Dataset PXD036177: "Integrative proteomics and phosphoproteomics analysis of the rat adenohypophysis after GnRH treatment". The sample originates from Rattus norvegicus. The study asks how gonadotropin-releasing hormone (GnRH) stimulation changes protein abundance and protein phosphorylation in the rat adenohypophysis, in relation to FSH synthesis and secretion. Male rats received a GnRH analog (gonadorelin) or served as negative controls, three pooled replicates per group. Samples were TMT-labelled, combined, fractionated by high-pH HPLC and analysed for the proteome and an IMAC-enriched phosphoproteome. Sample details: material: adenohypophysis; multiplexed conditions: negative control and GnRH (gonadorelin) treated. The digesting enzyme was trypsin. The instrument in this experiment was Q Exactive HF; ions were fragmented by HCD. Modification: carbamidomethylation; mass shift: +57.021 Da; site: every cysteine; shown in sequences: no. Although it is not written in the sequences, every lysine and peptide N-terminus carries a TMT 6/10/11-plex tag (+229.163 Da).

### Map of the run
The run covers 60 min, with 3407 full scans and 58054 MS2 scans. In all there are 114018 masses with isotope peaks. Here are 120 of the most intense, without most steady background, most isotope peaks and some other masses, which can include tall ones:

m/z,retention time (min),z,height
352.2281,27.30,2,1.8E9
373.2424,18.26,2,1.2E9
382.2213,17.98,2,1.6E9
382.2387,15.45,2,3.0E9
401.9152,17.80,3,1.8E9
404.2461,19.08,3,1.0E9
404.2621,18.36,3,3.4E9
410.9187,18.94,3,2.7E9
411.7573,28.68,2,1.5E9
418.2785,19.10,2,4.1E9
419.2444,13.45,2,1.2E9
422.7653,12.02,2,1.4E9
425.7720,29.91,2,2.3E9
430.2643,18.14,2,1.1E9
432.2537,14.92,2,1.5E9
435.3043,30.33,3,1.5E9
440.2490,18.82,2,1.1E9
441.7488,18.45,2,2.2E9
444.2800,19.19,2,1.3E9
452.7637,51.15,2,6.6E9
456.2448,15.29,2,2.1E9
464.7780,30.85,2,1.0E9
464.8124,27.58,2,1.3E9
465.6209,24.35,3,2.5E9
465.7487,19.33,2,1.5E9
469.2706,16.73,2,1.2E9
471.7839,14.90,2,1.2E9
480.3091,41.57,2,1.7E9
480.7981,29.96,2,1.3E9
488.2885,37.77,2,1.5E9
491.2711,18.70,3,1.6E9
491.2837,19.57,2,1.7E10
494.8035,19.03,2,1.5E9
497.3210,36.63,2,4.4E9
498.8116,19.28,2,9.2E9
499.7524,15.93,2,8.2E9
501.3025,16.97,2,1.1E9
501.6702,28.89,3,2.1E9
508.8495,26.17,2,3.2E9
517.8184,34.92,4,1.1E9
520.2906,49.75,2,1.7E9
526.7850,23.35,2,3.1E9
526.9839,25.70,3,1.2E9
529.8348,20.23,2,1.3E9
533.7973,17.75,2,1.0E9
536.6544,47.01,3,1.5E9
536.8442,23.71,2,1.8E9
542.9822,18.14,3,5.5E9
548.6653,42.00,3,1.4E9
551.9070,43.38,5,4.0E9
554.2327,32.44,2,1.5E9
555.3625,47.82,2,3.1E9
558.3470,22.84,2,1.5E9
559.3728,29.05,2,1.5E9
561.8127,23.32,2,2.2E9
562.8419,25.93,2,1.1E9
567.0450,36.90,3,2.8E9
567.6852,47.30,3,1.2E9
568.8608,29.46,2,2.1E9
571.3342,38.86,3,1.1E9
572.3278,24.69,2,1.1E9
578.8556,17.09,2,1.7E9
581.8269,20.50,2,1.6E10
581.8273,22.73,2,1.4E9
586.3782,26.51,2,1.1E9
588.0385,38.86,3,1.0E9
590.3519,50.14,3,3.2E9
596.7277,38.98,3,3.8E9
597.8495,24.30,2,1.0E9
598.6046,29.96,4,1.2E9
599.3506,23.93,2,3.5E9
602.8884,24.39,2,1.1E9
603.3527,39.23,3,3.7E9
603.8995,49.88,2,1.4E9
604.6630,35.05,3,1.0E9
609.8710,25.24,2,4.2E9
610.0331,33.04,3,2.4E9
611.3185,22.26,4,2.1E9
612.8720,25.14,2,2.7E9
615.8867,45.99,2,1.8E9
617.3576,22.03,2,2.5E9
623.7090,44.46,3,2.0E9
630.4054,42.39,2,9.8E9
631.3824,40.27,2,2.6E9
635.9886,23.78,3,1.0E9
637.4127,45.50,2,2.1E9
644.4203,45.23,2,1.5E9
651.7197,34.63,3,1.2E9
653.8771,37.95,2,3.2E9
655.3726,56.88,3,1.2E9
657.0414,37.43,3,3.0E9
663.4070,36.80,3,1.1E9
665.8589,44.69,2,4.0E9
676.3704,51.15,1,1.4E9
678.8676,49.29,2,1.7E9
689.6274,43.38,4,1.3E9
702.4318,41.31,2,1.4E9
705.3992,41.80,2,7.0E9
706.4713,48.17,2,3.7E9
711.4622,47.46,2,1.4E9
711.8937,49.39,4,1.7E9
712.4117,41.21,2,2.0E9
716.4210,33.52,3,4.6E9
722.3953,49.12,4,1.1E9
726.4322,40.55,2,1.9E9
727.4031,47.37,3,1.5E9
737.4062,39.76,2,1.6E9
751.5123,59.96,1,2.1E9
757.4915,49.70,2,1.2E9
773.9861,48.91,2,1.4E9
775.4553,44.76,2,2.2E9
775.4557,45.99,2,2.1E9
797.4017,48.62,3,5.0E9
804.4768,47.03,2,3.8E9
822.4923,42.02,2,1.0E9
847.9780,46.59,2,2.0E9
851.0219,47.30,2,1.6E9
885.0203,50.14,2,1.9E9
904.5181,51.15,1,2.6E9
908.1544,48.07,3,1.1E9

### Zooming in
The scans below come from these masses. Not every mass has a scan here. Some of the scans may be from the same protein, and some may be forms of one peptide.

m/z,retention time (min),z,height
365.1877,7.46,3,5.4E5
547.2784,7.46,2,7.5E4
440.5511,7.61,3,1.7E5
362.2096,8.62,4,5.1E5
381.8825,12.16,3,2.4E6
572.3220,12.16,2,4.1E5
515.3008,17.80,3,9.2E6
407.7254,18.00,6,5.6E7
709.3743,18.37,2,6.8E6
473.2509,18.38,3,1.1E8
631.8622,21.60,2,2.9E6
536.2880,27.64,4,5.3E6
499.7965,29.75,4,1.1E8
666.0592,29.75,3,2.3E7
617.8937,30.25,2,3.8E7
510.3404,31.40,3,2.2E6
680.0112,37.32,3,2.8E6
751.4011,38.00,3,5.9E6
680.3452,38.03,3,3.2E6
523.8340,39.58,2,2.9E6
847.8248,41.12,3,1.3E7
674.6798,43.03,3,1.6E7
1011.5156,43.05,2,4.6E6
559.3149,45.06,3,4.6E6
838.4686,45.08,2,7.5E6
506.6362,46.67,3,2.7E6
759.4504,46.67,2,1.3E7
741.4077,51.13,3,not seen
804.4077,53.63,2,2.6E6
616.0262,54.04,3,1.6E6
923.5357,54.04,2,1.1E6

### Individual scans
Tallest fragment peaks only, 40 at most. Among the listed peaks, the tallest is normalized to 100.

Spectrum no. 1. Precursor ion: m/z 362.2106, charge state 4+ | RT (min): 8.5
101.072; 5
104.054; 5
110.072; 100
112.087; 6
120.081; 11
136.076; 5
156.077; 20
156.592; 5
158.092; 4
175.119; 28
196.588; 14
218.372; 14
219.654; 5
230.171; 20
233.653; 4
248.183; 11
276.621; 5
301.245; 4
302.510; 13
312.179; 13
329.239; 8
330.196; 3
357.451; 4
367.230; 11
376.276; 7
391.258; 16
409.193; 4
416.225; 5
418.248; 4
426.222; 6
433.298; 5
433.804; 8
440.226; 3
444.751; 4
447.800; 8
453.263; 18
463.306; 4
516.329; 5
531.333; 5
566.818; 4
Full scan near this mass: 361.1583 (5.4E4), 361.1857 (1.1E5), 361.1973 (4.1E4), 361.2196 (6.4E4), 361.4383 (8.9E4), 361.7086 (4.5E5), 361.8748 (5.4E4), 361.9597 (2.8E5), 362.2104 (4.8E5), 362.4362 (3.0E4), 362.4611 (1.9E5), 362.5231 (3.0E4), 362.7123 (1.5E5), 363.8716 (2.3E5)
Ranked matches:
1. VHARPDLNHR at M+2	0.98
Fragment ions:
y1 +R: 175.12
y2 +H: 312.18
y2^2: 156.59
y3 +N: 426.22
b1 +V: 329.24
b2^2 +H: 233.65
b6^2: 453.26
b6^3: 302.51
y1-NH3: 158.09
y3-NH3: 409.19
b6-NH3^2: 444.75
a1: 301.25
precursor-NH3^4: 357.45
int(ARPD): 440.23
imm(H): 110.07
imm(R-NH3): 112.09
whole tag: 230.17

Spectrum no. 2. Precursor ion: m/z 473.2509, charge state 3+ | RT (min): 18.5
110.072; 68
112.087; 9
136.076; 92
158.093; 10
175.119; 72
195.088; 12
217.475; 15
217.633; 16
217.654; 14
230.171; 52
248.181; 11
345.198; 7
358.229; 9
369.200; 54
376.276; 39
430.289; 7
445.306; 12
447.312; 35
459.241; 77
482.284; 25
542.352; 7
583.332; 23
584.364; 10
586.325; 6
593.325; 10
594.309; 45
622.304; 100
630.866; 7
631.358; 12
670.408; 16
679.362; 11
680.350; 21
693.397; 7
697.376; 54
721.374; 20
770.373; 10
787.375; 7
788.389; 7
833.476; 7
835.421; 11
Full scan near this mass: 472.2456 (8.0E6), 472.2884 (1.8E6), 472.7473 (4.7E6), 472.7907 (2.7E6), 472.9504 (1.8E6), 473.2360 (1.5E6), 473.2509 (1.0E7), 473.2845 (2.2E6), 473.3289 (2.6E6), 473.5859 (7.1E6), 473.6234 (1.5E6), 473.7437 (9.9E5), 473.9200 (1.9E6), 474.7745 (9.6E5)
Ranked matches:
1. DNYVNTIGHR	0.99
Fragment ions:
y1 +R: 175.12
y3 +GH: 369.20
y4 +I: 482.28
y5 +T: 583.33
y6 +N: 697.38
b1 +D: 345.20
b2 +N: 459.24
b3 +Y: 622.30
b4 +V: 721.37
b5 +N: 835.42
y1-NH3: 158.09
y6-H2O: 679.36
y6-NH3: 680.35
a3: 594.31
int(GH): 195.09
imm(H): 110.07
imm(R-NH3): 112.09
imm(Y): 136.08
whole tag: 230.17

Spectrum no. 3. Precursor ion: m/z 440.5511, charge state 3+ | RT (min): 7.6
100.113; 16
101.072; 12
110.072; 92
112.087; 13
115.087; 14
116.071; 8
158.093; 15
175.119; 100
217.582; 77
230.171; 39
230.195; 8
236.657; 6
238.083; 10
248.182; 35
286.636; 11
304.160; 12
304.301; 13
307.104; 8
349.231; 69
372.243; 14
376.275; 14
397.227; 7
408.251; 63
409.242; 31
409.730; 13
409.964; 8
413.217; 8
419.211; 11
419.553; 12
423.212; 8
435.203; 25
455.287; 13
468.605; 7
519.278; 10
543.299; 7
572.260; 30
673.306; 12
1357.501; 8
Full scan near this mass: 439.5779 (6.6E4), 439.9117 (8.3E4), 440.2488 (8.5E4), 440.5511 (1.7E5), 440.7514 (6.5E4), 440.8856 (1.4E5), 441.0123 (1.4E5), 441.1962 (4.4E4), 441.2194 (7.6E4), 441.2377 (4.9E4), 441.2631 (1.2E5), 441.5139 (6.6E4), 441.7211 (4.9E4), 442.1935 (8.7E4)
Ranked matches:
1. AAM(+15.99)QTHMER	0.99
Fragment ions:
y1 +R: 175.12
y2 +E: 304.16
y3 +M: 435.20
y4 +H: 572.26
y4^2: 286.64
y5 +T: 673.31
b2 +AA: 372.24
b3 +M(+15.99): 519.28
y1-NH3: 158.09
imm(Q): 101.07
imm(H): 110.07
imm(R-NH3): 112.09
whole tag: 230.17

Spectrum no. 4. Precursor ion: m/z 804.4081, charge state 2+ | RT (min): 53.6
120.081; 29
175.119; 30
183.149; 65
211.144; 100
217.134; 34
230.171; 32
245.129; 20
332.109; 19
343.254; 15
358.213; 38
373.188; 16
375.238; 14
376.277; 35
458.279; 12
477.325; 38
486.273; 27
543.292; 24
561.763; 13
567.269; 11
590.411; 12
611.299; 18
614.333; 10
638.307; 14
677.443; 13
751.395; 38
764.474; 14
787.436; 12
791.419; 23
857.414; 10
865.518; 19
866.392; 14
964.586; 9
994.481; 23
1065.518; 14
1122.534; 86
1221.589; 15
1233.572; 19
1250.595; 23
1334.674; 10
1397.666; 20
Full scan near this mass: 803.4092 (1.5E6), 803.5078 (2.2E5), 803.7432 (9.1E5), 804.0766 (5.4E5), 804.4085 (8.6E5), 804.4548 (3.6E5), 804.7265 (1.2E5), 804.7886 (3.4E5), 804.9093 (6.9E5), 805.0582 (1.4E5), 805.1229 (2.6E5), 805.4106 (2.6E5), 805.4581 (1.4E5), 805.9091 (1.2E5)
Ranked matches: no confident match
A peptide near this m/z would explain some peaks: EM(+15.99)ATISEDVIIVTSSLTK (3+, m/z 804.45): y1 376.28, y2 477.33, y3 590.41, y4 677.44, y5 764.47, b5 791.42, y6 865.52, y7 964.59, b9 1221.59, b10 1334.67

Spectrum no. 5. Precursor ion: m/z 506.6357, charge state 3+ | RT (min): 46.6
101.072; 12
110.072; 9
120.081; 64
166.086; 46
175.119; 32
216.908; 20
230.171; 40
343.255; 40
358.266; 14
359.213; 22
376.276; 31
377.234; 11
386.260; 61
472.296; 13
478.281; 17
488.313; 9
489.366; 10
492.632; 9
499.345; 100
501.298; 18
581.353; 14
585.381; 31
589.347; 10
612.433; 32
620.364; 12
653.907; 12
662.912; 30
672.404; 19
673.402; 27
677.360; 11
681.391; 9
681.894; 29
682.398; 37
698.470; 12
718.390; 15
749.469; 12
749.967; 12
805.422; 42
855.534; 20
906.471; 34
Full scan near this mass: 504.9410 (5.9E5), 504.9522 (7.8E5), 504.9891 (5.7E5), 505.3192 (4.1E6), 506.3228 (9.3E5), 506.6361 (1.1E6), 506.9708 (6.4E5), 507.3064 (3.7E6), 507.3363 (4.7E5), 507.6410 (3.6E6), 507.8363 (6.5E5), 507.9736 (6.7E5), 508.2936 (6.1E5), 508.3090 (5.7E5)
Ranked matches:
1. GVILTSERPGIF	0.99
Fragment ions:
y1 +F: 166.09
y5: 589.35
y6 +E: 718.39
y7 +S: 805.42
y8 +T: 906.47
b2 +GV: 386.26
b3 +I: 499.35
b4 +L: 612.43
b10^2: 620.36
a2: 358.27
imm(F): 120.08
whole tag: 230.17

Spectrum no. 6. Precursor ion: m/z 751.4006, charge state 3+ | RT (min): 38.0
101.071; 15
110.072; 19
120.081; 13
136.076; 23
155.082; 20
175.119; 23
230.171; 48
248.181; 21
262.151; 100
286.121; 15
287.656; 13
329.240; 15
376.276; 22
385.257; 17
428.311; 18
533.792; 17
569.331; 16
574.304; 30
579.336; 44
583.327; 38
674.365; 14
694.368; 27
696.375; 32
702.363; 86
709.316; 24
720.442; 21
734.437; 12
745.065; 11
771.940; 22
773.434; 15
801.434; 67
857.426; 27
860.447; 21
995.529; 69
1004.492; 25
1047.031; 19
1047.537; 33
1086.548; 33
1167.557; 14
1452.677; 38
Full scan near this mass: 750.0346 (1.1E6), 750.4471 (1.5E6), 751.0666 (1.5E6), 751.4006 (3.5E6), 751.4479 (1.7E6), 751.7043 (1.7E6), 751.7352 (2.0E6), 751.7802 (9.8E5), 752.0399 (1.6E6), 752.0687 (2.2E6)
Ranked matches:
1. FCGDKVPEPLVSSDSR at M+1	0.90
Fragment ions:
y1 +R: 175.12
y2 +S: 262.15
y8: 860.45
y10 +PE: 1086.55
y12^2 +KV: 771.94
b4: 709.32
b5^2 +K: 533.79
b6^2 +V: 583.33
b8^2 +PE: 696.38
b14^2: 995.53
precursor-H2O^3: 745.07
imm(F): 120.08
whole tag: 230.17

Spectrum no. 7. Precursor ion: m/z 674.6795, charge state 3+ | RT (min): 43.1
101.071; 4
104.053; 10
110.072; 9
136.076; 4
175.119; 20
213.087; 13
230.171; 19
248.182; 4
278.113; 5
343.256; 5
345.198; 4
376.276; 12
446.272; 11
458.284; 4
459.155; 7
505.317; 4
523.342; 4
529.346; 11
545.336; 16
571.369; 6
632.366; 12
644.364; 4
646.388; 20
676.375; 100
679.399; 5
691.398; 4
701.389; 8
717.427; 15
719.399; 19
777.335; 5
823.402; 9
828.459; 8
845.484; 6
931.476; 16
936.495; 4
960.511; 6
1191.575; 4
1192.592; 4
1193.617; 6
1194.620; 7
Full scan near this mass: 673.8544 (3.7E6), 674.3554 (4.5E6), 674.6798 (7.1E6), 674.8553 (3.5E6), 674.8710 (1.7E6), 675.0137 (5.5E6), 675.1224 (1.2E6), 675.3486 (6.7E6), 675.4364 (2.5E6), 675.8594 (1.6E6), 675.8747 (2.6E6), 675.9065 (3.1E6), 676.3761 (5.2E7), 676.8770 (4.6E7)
Ranked matches:
1. IMASSPDMDQATVSALR	0.99
Fragment ions:
y1 +R: 175.12
y4 +SAL: 446.27
y6 +TV: 646.39
y7 +A: 717.43
y8 +Q: 845.48
y9 +D: 960.51
b1 +I: 343.26
b3 +MA: 545.34
b4 +S: 632.37
b5 +S: 719.40
b7 +PD: 931.48
y8-NH3: 828.46
b5-H2O: 701.39
a5: 691.40
int(PDMD): 459.16
imm(Q): 101.07
imm(M): 104.05
whole tag: 230.17

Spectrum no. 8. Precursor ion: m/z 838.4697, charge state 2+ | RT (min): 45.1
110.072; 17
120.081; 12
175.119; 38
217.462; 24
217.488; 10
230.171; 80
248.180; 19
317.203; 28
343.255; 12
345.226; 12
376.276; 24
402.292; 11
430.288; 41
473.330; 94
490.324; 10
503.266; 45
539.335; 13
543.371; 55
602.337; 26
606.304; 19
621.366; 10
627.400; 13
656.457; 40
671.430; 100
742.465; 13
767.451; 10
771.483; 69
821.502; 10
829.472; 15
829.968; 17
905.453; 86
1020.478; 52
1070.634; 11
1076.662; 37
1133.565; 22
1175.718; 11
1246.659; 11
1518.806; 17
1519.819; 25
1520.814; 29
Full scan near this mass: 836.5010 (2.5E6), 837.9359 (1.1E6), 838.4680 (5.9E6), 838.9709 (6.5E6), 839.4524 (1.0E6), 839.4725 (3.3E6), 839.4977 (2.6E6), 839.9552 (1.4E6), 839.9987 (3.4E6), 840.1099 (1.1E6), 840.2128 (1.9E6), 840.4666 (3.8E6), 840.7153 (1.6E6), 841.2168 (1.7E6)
Ranked matches:
1. SLLIN(+0.98)AVEASCIR	0.99
Fragment ions:
y1 +R: 175.12
y5: 606.30
y8 +AVE: 905.45
y9 +N(+0.98): 1020.48
y10 +I: 1133.57
y11 +L: 1246.66
b1 +S: 317.20
b2 +L: 430.29
b3 +L: 543.37
b4 +I: 656.46
b5 +N(+0.98): 771.48
b8 +AVE: 1070.63
a2: 402.29
whole tag: 230.17

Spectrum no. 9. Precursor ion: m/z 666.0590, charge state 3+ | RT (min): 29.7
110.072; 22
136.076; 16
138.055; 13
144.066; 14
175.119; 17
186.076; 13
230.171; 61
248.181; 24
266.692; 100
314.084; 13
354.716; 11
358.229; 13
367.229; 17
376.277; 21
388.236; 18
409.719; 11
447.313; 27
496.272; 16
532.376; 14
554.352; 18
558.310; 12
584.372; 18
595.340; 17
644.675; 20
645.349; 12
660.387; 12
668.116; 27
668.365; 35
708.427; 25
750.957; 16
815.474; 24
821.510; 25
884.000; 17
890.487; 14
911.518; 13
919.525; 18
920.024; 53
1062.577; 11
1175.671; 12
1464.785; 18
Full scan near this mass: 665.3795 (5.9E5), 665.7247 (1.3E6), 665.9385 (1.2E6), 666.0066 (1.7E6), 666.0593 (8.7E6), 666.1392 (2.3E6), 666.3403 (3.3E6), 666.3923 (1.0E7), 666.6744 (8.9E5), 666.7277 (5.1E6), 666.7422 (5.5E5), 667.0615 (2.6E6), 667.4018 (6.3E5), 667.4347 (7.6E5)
Ranked matches:
1. HEVLLISAEQDKR	0.99
Fragment ions:
y1 +R: 175.12
y2 +K: 532.38
y2^2: 266.69
y4^2 +QD: 388.24
y7 +SAE: 1062.58
y8 +I: 1175.67
y11^2 +VLL: 750.96
y12^2 +E: 815.47
b1 +H: 367.23
b2 +E: 496.27
b3 +V: 595.34
b4 +L: 708.43
b4^2: 354.72
b5 +L: 821.51
b11: 1464.79
precursor-NH3^3: 660.39
imm(H): 110.07
whole tag: 230.17

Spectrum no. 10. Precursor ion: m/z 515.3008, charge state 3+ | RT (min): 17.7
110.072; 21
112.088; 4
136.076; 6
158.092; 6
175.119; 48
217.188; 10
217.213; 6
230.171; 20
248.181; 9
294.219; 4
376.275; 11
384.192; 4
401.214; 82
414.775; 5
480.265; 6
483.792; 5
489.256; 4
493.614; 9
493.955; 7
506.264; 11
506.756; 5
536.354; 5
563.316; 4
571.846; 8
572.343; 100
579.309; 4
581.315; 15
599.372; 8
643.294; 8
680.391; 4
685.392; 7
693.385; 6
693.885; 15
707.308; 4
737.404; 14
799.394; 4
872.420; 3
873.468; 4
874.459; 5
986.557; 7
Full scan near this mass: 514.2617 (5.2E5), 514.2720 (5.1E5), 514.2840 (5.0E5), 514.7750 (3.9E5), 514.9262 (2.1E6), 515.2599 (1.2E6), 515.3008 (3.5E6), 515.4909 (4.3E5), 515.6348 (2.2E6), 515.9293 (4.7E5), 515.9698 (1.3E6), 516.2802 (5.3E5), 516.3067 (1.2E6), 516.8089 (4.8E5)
Ranked matches:
1. KGPSISDPER	0.90
Fragment ions:
y1 +R: 175.12
y3 +PE: 401.21
b1^2 +K: 294.22
b4^2 +GPS: 414.78
b7^2 +ISD: 572.34
b9^2 +PE: 685.39
y1-NH3: 158.09
y3-NH3: 384.19
imm(R-NH3): 112.09
whole tag: 230.17

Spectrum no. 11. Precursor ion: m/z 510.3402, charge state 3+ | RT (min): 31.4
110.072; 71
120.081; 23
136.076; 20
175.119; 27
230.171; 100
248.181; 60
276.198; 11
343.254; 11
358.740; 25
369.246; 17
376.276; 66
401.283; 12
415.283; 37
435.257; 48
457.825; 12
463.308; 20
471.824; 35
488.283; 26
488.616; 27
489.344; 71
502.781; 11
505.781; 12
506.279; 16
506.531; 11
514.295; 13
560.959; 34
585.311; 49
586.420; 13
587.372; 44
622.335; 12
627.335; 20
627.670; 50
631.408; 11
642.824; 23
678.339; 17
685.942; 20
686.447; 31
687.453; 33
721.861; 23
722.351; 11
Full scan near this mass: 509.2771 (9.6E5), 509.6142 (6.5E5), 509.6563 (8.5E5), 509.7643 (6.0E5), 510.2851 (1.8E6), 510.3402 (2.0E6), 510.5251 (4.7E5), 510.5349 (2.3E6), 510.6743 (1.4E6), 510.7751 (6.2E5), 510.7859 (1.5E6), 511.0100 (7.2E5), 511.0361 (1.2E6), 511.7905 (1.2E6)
Ranked matches:
1. KELLPNK	0.95
Fragment ions:
y1 +K: 376.28
y3 +PN: 587.37
b2^2 +KE: 358.74
b3^2 +L: 415.28
b4^2 +L: 471.82
b4-NH3^2: 463.31
whole tag: 230.17

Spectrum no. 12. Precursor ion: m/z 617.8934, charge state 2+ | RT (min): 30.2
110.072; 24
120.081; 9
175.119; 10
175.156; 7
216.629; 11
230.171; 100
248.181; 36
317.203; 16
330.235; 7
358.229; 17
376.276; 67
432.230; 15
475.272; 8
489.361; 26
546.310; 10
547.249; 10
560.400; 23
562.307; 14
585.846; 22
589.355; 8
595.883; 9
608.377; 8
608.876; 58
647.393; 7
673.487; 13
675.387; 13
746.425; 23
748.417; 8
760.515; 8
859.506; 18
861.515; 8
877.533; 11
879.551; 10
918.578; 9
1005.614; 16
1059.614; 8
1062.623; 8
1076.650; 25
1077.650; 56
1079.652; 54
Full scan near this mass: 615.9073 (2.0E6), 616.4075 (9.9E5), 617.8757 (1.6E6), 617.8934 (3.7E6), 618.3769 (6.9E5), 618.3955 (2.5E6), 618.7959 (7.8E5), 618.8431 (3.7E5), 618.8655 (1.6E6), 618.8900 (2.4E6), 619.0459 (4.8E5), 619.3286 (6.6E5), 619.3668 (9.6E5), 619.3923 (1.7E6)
Ranked matches:
1. SGTSIALK	0.99
Fragment ions:
y1 +K: 376.28
y2 +L: 489.36
y3 +A: 560.40
y4 +I: 673.49
y5 +S: 760.52
y7 +GT: 918.58
b1 +S: 317.20
b3 +GT: 475.27
b4 +S: 562.31
b5 +I: 675.39
b6 +A: 746.43
b7 +L: 859.51
a5: 647.39
whole tag: 230.17

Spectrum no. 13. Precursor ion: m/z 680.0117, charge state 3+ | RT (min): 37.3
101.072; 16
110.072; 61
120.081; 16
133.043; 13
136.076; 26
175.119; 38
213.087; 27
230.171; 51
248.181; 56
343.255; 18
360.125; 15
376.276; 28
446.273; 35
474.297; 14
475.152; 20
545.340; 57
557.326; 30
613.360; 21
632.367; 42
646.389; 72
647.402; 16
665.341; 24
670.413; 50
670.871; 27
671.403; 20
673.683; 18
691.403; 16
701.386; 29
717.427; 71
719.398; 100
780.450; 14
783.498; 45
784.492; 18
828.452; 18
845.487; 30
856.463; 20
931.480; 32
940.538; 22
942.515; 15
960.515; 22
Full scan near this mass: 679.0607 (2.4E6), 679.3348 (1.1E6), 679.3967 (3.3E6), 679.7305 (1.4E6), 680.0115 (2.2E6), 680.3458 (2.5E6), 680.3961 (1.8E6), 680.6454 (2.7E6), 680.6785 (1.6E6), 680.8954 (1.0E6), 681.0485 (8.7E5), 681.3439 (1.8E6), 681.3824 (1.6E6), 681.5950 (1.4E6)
Compared with scan 7, the neutral mass is about 16.00 Da heavier. Recurring here: that scan's b5, b7, y1, y4, y6, y7, y8 and y9.
Ranked matches:
1. IMASSPDM(+15.99)DQATVSALR	0.99
Fragment ions:
y1 +R: 175.12
y4 +SAL: 446.27
y6 +TV: 646.39
y7 +A: 717.43
y8 +Q: 845.49
y9 +D: 960.52
b1 +I: 343.26
b2 +M: 474.30
b4 +AS: 632.37
b5 +S: 719.40
b7 +PD: 931.48
y8-NH3: 828.45
b5-H2O: 701.39
a5: 691.40
int(PD): 213.09
int(PDM(+15.99)): 360.13
int(PDM(+15.99)D): 475.15
imm(Q): 101.07
whole tag: 230.17

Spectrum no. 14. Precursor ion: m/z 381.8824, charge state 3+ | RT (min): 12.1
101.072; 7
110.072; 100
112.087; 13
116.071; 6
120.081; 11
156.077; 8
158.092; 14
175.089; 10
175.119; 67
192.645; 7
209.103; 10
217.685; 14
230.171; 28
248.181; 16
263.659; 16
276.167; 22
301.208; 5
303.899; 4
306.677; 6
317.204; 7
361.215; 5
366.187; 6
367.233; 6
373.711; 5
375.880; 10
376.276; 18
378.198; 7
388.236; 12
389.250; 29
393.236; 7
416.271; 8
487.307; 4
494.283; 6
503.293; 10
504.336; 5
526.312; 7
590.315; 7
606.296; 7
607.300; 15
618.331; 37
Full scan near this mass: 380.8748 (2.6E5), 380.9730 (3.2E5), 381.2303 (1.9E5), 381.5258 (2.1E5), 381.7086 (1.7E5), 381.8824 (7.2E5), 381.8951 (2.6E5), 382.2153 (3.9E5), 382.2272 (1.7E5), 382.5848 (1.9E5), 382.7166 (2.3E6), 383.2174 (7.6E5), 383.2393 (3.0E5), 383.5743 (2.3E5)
Ranked matches:
1. SVSDHITR	0.99
Fragment ions:
y1 +R: 175.12
y2 +T: 276.17
y3 +I: 389.25
y4 +H: 526.31
y4^2: 263.66
b1 +S: 317.20
b2 +V: 416.27
b4 +SD: 618.33
b5^2 +H: 378.20
y1-NH3: 158.09
precursor-H2O^3: 375.88
imm(H): 110.07
imm(R-NH3): 112.09
whole tag: 230.17

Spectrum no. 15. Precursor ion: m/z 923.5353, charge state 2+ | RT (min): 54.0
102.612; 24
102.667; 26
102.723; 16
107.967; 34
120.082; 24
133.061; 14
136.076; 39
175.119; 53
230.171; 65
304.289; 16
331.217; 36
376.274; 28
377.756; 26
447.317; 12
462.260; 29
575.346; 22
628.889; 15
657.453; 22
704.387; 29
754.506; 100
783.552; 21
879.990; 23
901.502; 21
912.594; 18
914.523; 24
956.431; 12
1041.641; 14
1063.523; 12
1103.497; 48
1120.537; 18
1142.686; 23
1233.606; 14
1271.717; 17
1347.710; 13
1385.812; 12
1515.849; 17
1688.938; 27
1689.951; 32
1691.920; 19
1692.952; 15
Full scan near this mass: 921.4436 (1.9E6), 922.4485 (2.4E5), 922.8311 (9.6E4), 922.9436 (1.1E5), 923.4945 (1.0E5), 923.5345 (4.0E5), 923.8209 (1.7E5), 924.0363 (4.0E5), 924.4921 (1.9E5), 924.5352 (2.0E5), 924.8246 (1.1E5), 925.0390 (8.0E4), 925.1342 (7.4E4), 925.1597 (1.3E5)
Ranked matches:
1. TMLETEEGILLLVR	0.99
Fragment ions:
y1 +R: 175.12
y7: 783.55
y8 +E: 912.59
y9 +E: 1041.64
y10 +T: 1142.69
y11 +E: 1271.72
y13 +ML: 1515.85
b1 +T: 331.22
b2 +M: 462.26
b3 +L: 575.35
b4 +E: 704.39
b7 +TEE: 1063.52
b8 +G: 1120.54
b9 +I: 1233.61
precursor-H2O^2: 914.52
whole tag: 230.17

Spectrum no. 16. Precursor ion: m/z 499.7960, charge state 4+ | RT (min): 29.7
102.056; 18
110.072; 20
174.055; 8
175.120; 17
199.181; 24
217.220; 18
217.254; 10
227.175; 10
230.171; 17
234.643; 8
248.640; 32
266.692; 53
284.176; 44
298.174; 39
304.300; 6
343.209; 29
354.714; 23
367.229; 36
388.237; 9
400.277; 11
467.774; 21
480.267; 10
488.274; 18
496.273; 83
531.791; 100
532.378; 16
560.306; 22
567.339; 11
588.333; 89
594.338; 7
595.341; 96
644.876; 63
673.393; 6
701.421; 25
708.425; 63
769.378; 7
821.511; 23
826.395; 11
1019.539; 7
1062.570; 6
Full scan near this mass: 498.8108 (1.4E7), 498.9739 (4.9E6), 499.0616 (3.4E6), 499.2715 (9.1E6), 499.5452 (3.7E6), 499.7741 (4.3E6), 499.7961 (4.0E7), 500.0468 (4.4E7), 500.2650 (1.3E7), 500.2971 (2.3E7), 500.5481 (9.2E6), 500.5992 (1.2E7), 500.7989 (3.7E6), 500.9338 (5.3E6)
The same neutral mass as scan 9, in a different charge state and at about the same time. Shared peaks include scan 9's b4, b4^2, b5, y1, y2, y2^2, y4^2 and y7.
Ranked matches:
1. HEVLLISAEQDKR	0.99
Fragment ions:
y1 +R: 175.12
y2 +K: 532.38
y2^2: 266.69
y4^2 +QD: 388.24
y6^2 +AE: 488.27
y7 +S: 1062.57
y7^2: 531.79
y8^2 +I: 588.33
y9^2 +L: 644.88
y10^2 +L: 701.42
b1 +H: 367.23
b2 +E: 496.27
b2^2: 248.64
b3 +V: 595.34
b3^2: 298.17
b4 +L: 708.43
b4^2: 354.71
b5 +L: 821.51
int(LL-CO): 199.18
int(LL): 227.18
imm(E): 102.06
imm(H): 110.07
whole tag: 230.17

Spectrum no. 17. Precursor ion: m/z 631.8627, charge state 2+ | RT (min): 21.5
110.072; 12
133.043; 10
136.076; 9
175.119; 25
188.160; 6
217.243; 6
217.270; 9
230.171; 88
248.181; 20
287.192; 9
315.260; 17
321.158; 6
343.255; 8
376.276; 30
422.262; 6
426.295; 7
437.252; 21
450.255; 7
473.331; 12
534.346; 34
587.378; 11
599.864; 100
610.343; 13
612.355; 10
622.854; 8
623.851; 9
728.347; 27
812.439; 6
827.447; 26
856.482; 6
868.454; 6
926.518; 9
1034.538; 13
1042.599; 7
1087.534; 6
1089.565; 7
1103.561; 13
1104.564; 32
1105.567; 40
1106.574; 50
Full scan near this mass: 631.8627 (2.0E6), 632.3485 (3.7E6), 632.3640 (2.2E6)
Ranked matches:
1. IM(+15.99)ADNPK	0.90
Fragment ions:
y1 +K: 376.28
y2 +P: 473.33
y3 +N: 587.38
b1 +I: 343.26
b4-CH4SO: 612.36
a1: 315.26
precursor-CH4SO^2: 599.86
precursor-H2O^2: 622.85
whole tag: 230.17

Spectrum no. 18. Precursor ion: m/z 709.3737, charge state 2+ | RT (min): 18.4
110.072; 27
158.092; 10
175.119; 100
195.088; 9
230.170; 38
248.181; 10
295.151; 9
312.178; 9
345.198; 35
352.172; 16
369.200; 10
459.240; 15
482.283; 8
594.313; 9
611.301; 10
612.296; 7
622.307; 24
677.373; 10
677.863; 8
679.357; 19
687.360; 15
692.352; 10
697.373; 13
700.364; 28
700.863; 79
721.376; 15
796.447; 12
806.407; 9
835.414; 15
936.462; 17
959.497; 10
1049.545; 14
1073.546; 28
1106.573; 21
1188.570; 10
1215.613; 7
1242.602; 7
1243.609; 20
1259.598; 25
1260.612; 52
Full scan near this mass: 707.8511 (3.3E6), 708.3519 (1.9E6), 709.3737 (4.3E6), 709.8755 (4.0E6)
The same neutral mass as scan 2, in a different charge state and at about the same time. The peaks in common include scan 2's b2, b3, b4, b5, y1, y3, y4 and y6.
Ranked matches:
1. DNYVNTIGHR	0.99
Fragment ions:
y1 +R: 175.12
y2 +H: 312.18
y3 +G: 369.20
y4 +I: 482.28
y6 +NT: 697.37
y7 +V: 796.45
y8 +Y: 959.50
y9 +N: 1073.55
b1 +D: 345.20
b2 +N: 459.24
b3 +Y: 622.31
b4 +V: 721.38
b5 +N: 835.41
b6 +T: 936.46
b7 +I: 1049.55
b8 +G: 1106.57
y1-NH3: 158.09
y2-NH3: 295.15
y3-NH3: 352.17
y6-H2O: 679.36
a3: 594.31
precursor-H2O^2: 700.36
precursor-NH3^2: 700.86
int(GH): 195.09
imm(H): 110.07
whole tag: 230.17

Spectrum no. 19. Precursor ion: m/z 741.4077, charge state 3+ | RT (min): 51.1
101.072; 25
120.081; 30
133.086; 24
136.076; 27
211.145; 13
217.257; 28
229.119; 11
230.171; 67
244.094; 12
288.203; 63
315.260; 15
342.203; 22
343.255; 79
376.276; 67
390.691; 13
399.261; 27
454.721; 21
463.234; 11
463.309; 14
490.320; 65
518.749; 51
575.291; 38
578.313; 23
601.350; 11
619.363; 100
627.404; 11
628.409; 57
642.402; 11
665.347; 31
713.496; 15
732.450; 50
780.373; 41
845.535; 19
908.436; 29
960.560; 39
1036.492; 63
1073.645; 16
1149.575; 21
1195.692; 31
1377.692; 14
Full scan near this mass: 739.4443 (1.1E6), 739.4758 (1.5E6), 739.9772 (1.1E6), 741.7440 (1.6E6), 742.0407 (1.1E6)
Ranked matches:
1. NFSSDQQLIDLLENK	0.99
Fragment ions:
y1 +K: 376.28
y2 +N: 490.32
y3 +E: 619.36
y4 +L: 732.45
y5 +L: 845.54
y6 +D: 960.56
y7 +I: 1073.65
b3 +NFS: 578.31
b4 +S: 665.35
b5 +D: 780.37
b6 +Q: 908.44
b7 +Q: 1036.49
b8 +L: 1149.58
b10 +ID: 1377.69
y3-H2O: 601.35
int(ID): 229.12
int(DQ): 244.09
int(LID): 342.20
imm(Q): 101.07
imm(F): 120.08
whole tag: 230.17

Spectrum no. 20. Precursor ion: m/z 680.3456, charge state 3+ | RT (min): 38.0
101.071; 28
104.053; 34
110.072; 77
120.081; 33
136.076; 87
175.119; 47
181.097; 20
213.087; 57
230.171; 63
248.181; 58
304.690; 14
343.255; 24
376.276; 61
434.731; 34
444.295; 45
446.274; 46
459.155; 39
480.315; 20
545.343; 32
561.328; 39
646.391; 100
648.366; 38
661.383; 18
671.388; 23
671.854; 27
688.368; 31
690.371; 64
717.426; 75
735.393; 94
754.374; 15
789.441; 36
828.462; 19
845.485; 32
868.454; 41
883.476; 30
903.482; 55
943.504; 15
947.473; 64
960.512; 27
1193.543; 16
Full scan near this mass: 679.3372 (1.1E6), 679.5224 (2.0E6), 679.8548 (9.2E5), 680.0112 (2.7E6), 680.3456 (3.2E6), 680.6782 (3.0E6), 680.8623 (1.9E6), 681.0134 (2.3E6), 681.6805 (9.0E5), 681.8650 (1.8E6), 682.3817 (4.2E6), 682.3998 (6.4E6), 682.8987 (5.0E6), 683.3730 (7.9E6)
Ranked matches:
1. IM(+15.99)ASSPDMDQATVSALR at M+1	0.99
Fragment ions:
y1 +R: 175.12
y4 +SAL: 446.27
y5 +V: 545.34
y6 +T: 646.39
y7 +A: 717.43
y8 +Q: 845.49
y9 +D: 960.51
b1 +I: 343.26
b3 +M(+15.99)A: 561.33
b4 +S: 648.37
b5 +S: 735.39
b7 +PD: 947.47
b9 +MD: 1193.54
y8-NH3: 828.46
b7-CH4SO: 883.48
int(PD): 213.09
int(PDMD): 459.16
imm(Q): 101.07
imm(M): 104.05
whole tag: 230.17

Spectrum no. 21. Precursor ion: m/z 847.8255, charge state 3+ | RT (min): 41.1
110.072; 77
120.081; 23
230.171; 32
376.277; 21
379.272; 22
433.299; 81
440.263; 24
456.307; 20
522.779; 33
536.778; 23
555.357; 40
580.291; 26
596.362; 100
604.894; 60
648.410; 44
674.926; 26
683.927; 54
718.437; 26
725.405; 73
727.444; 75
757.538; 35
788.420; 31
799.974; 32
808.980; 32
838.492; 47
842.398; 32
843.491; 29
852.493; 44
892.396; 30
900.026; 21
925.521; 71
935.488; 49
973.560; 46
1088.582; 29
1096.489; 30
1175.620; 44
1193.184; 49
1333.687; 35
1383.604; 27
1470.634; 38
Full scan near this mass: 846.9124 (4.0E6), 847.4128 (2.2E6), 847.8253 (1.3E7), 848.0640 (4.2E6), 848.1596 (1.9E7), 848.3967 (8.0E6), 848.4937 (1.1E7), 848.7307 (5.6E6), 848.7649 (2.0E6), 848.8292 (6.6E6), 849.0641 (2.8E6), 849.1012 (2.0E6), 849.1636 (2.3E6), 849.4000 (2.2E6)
Ranked matches:
1. GKLPGPTVSASYSLEYGK	0.99
Fragment ions:
y1 +K: 376.28
y2 +G: 433.30
y3 +Y: 596.36
y4 +E: 725.41
y5 +L: 838.49
y6 +S: 925.52
y7 +Y: 1088.58
y8 +S: 1175.62
y10 +SA: 1333.69
b3 +GKL: 757.54
b3^2: 379.27
b5^2 +PG: 456.31
b7^2 +PT: 555.36
b8^2 +V: 604.89
b9^2 +S: 648.41
b10^2 +A: 683.93
b11^2 +S: 727.44
b12^2 +Y: 808.98
b13^2 +S: 852.49
b15^2 +LE: 973.56
b10-H2O^2: 674.93
b11-H2O^2: 718.44
b12-H2O^2: 799.97
b13-H2O^2: 843.49
b14-H2O^2: 900.03
whole tag: 230.17
Another precursor seems to contribute: DLLGCFHSGTEGFSGEGCQVR (3+, m/z 848.06): b5 788.42, y8 892.40, b6 935.49, y10 1096.49, y13 1383.60, y14 1470.63

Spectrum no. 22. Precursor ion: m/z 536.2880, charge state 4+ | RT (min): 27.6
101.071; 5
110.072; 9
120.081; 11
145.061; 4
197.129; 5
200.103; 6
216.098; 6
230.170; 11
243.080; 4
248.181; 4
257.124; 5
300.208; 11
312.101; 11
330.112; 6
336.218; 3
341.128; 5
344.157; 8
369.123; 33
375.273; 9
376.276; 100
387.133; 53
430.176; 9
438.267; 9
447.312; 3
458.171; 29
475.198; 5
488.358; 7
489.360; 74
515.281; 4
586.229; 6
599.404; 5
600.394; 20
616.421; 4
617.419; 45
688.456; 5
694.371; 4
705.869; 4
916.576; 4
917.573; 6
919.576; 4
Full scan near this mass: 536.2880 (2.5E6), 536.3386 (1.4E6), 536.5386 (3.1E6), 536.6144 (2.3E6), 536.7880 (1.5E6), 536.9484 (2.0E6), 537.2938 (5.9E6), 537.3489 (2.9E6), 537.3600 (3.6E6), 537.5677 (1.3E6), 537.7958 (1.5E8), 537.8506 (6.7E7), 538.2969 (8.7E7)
Ranked matches:
1. AHFFSDKDECAK	0.90
Fragment ions:
y1 +K: 376.28
y2 +A: 447.31
y8^2: 705.87
b2 +AH: 438.27
imm(H): 110.07
imm(F): 120.08
whole tag: 230.17

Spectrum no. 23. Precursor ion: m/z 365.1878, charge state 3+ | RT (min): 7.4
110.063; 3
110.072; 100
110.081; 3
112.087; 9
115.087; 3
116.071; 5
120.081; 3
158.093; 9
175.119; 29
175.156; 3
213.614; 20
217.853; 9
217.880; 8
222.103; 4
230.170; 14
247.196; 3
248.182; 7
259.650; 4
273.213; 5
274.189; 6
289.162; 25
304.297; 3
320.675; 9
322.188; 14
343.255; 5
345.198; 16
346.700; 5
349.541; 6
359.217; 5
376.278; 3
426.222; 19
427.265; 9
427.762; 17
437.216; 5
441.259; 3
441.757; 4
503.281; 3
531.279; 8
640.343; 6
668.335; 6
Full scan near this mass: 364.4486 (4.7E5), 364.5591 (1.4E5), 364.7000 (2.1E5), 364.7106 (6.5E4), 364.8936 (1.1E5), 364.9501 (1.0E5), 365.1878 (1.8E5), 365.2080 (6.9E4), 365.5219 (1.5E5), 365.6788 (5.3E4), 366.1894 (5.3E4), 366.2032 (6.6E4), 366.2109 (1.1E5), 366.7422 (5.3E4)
Ranked matches:
1. DWHHGGR	0.98
Fragment ions:
y1 +R: 175.12
y3 +GG: 289.16
y4 +H: 426.22
y4^2: 213.61
b1 +D: 345.20
b2 +W: 531.28
b3 +H: 668.34
y1-NH3: 158.09
a2: 503.28
a3: 640.34
imm(H): 110.07
imm(R-NH3): 112.09
whole tag: 230.17

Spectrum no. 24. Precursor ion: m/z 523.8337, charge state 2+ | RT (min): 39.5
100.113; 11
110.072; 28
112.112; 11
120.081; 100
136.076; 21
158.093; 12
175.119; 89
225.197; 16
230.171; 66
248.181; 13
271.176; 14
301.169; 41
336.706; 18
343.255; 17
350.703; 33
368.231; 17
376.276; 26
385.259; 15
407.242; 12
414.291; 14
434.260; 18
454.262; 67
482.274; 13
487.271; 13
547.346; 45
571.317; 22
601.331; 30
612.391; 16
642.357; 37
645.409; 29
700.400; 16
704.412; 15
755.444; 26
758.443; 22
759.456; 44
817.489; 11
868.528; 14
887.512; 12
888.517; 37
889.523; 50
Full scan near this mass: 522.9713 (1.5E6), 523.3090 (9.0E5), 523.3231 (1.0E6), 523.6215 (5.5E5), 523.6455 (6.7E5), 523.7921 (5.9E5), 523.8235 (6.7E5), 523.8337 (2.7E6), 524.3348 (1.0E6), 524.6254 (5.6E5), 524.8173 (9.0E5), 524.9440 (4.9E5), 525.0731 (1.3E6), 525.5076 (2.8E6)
Ranked matches:
1. IAPTFIR	0.95
Fragment ions:
y1 +R: 175.12
y6: 704.41
b1 +I: 343.26
b2 +A: 414.29
b4 +PT: 612.39
b5 +F: 759.46
y1-NH3: 158.09
y2-NH3: 271.18
imm(F): 120.08
whole tag: 230.17
Another precursor seems to contribute: SHFVLIAGEPLR (3+, m/z 523.31): y3 385.26, b2 454.26, y5 571.32, b3 601.33, y6 642.36, b4 700.40, y7 755.44, y8 868.53

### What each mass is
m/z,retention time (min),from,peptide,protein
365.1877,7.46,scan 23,DWHHGGR,Rere
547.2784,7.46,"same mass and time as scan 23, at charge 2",DWHHGGR,Rere
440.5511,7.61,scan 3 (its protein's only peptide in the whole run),AAM(+15.99)QTHMER,Adat3 (rests on one peptide)
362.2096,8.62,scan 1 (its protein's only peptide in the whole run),VHARPDLNHR at M+2,Adat3 (rests on one peptide)
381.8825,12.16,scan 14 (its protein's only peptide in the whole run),SVSDHITR,Smc5 (rests on one peptide)
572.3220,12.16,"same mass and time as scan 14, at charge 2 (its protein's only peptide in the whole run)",SVSDHITR,Smc5 (rests on one peptide)
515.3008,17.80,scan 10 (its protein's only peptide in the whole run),KGPSISDPER,Pvr (rests on one peptide)
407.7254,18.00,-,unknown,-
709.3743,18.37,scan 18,DNYVNTIGHR,Eci1
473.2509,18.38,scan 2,DNYVNTIGHR,Eci1
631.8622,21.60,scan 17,IM(+15.99)ADNPK,a variant or close relative of Eci1
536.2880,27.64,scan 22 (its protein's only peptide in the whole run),AHFFSDKDECAK,Tll2 (rests on one peptide)
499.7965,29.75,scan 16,HEVLLISAEQDKR,Hdlbp
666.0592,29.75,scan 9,HEVLLISAEQDKR,Hdlbp
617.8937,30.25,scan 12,SGTSIALK,Diaph1
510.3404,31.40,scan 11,KELLPNK,Rere
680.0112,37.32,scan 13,IMASSPDM(+15.99)DQATVSALR,Pycr1
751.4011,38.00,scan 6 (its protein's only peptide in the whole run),FCGDKVPEPLVSSDSR at M+1,Tll2 (rests on one peptide)
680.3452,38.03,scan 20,IM(+15.99)ASSPDMDQATVSALR at M+1,Pycr1
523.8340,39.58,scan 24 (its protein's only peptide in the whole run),IAPTFIR,Selenoo (rests on one peptide)
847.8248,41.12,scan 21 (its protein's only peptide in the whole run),GKLPGPTVSASYSLEYGK,Aprt (rests on one peptide)
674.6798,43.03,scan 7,IMASSPDMDQATVSALR,Pycr1
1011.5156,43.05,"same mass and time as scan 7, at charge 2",IMASSPDMDQATVSALR,Pycr1
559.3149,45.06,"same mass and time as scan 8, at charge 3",SLLIN(+0.98)AVEASCIR,Pycr1
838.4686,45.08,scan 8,SLLIN(+0.98)AVEASCIR,Pycr1
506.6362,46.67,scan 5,GVILTSERPGIF,Eci1
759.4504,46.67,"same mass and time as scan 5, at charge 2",GVILTSERPGIF,Eci1
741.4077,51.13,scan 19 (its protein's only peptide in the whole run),NFSSDQQLIDLLENK,Chd6 (rests on one peptide)
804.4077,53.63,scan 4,unknown,-
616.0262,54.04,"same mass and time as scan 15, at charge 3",TMLETEEGILLLVR,Diaph1
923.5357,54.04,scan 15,TMLETEEGILLLVR,Diaph1

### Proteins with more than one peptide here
- Scans 1 and 3: 2 peptides of Probable inactive tRNA-specific adenosine deaminase-like protein 3 (Adat3, Q561R2). These scans cover residues 171-179 and 321-330 of its 349 residues.
- Scans 2, 5, 17 and 18: 3 peptides of Enoyl-CoA delta isomerase 1, mitochondrial (Eci1, P23965) or of its close relatives.
- Scans 6 and 22: 2 peptides of Metalloendopeptidase (Tll2, F1M280). These scans cover residues 424-439 and 726-737 of its 1014 residues.
- Scans 7, 8, 13 and 20: 2 peptides of Pyrroline-5-carboxylate reductase (Pycr1, A0ABK0LMJ1). These scans cover residues 104-120 and 326-338 of its 431 residues.
- Scans 11 and 23: 2 peptides of Arginine-glutamic acid dipeptide repeats protein (Rere, Q62901). These scans cover residues 419-425 and 516-522 of its 1559 residues.
- Scans 12 and 15: 2 peptides of Protein diaphanous homolog 1 (Diaph1, F1M775). These scans cover residues 233-246 and 304-311 of its 1265 residues.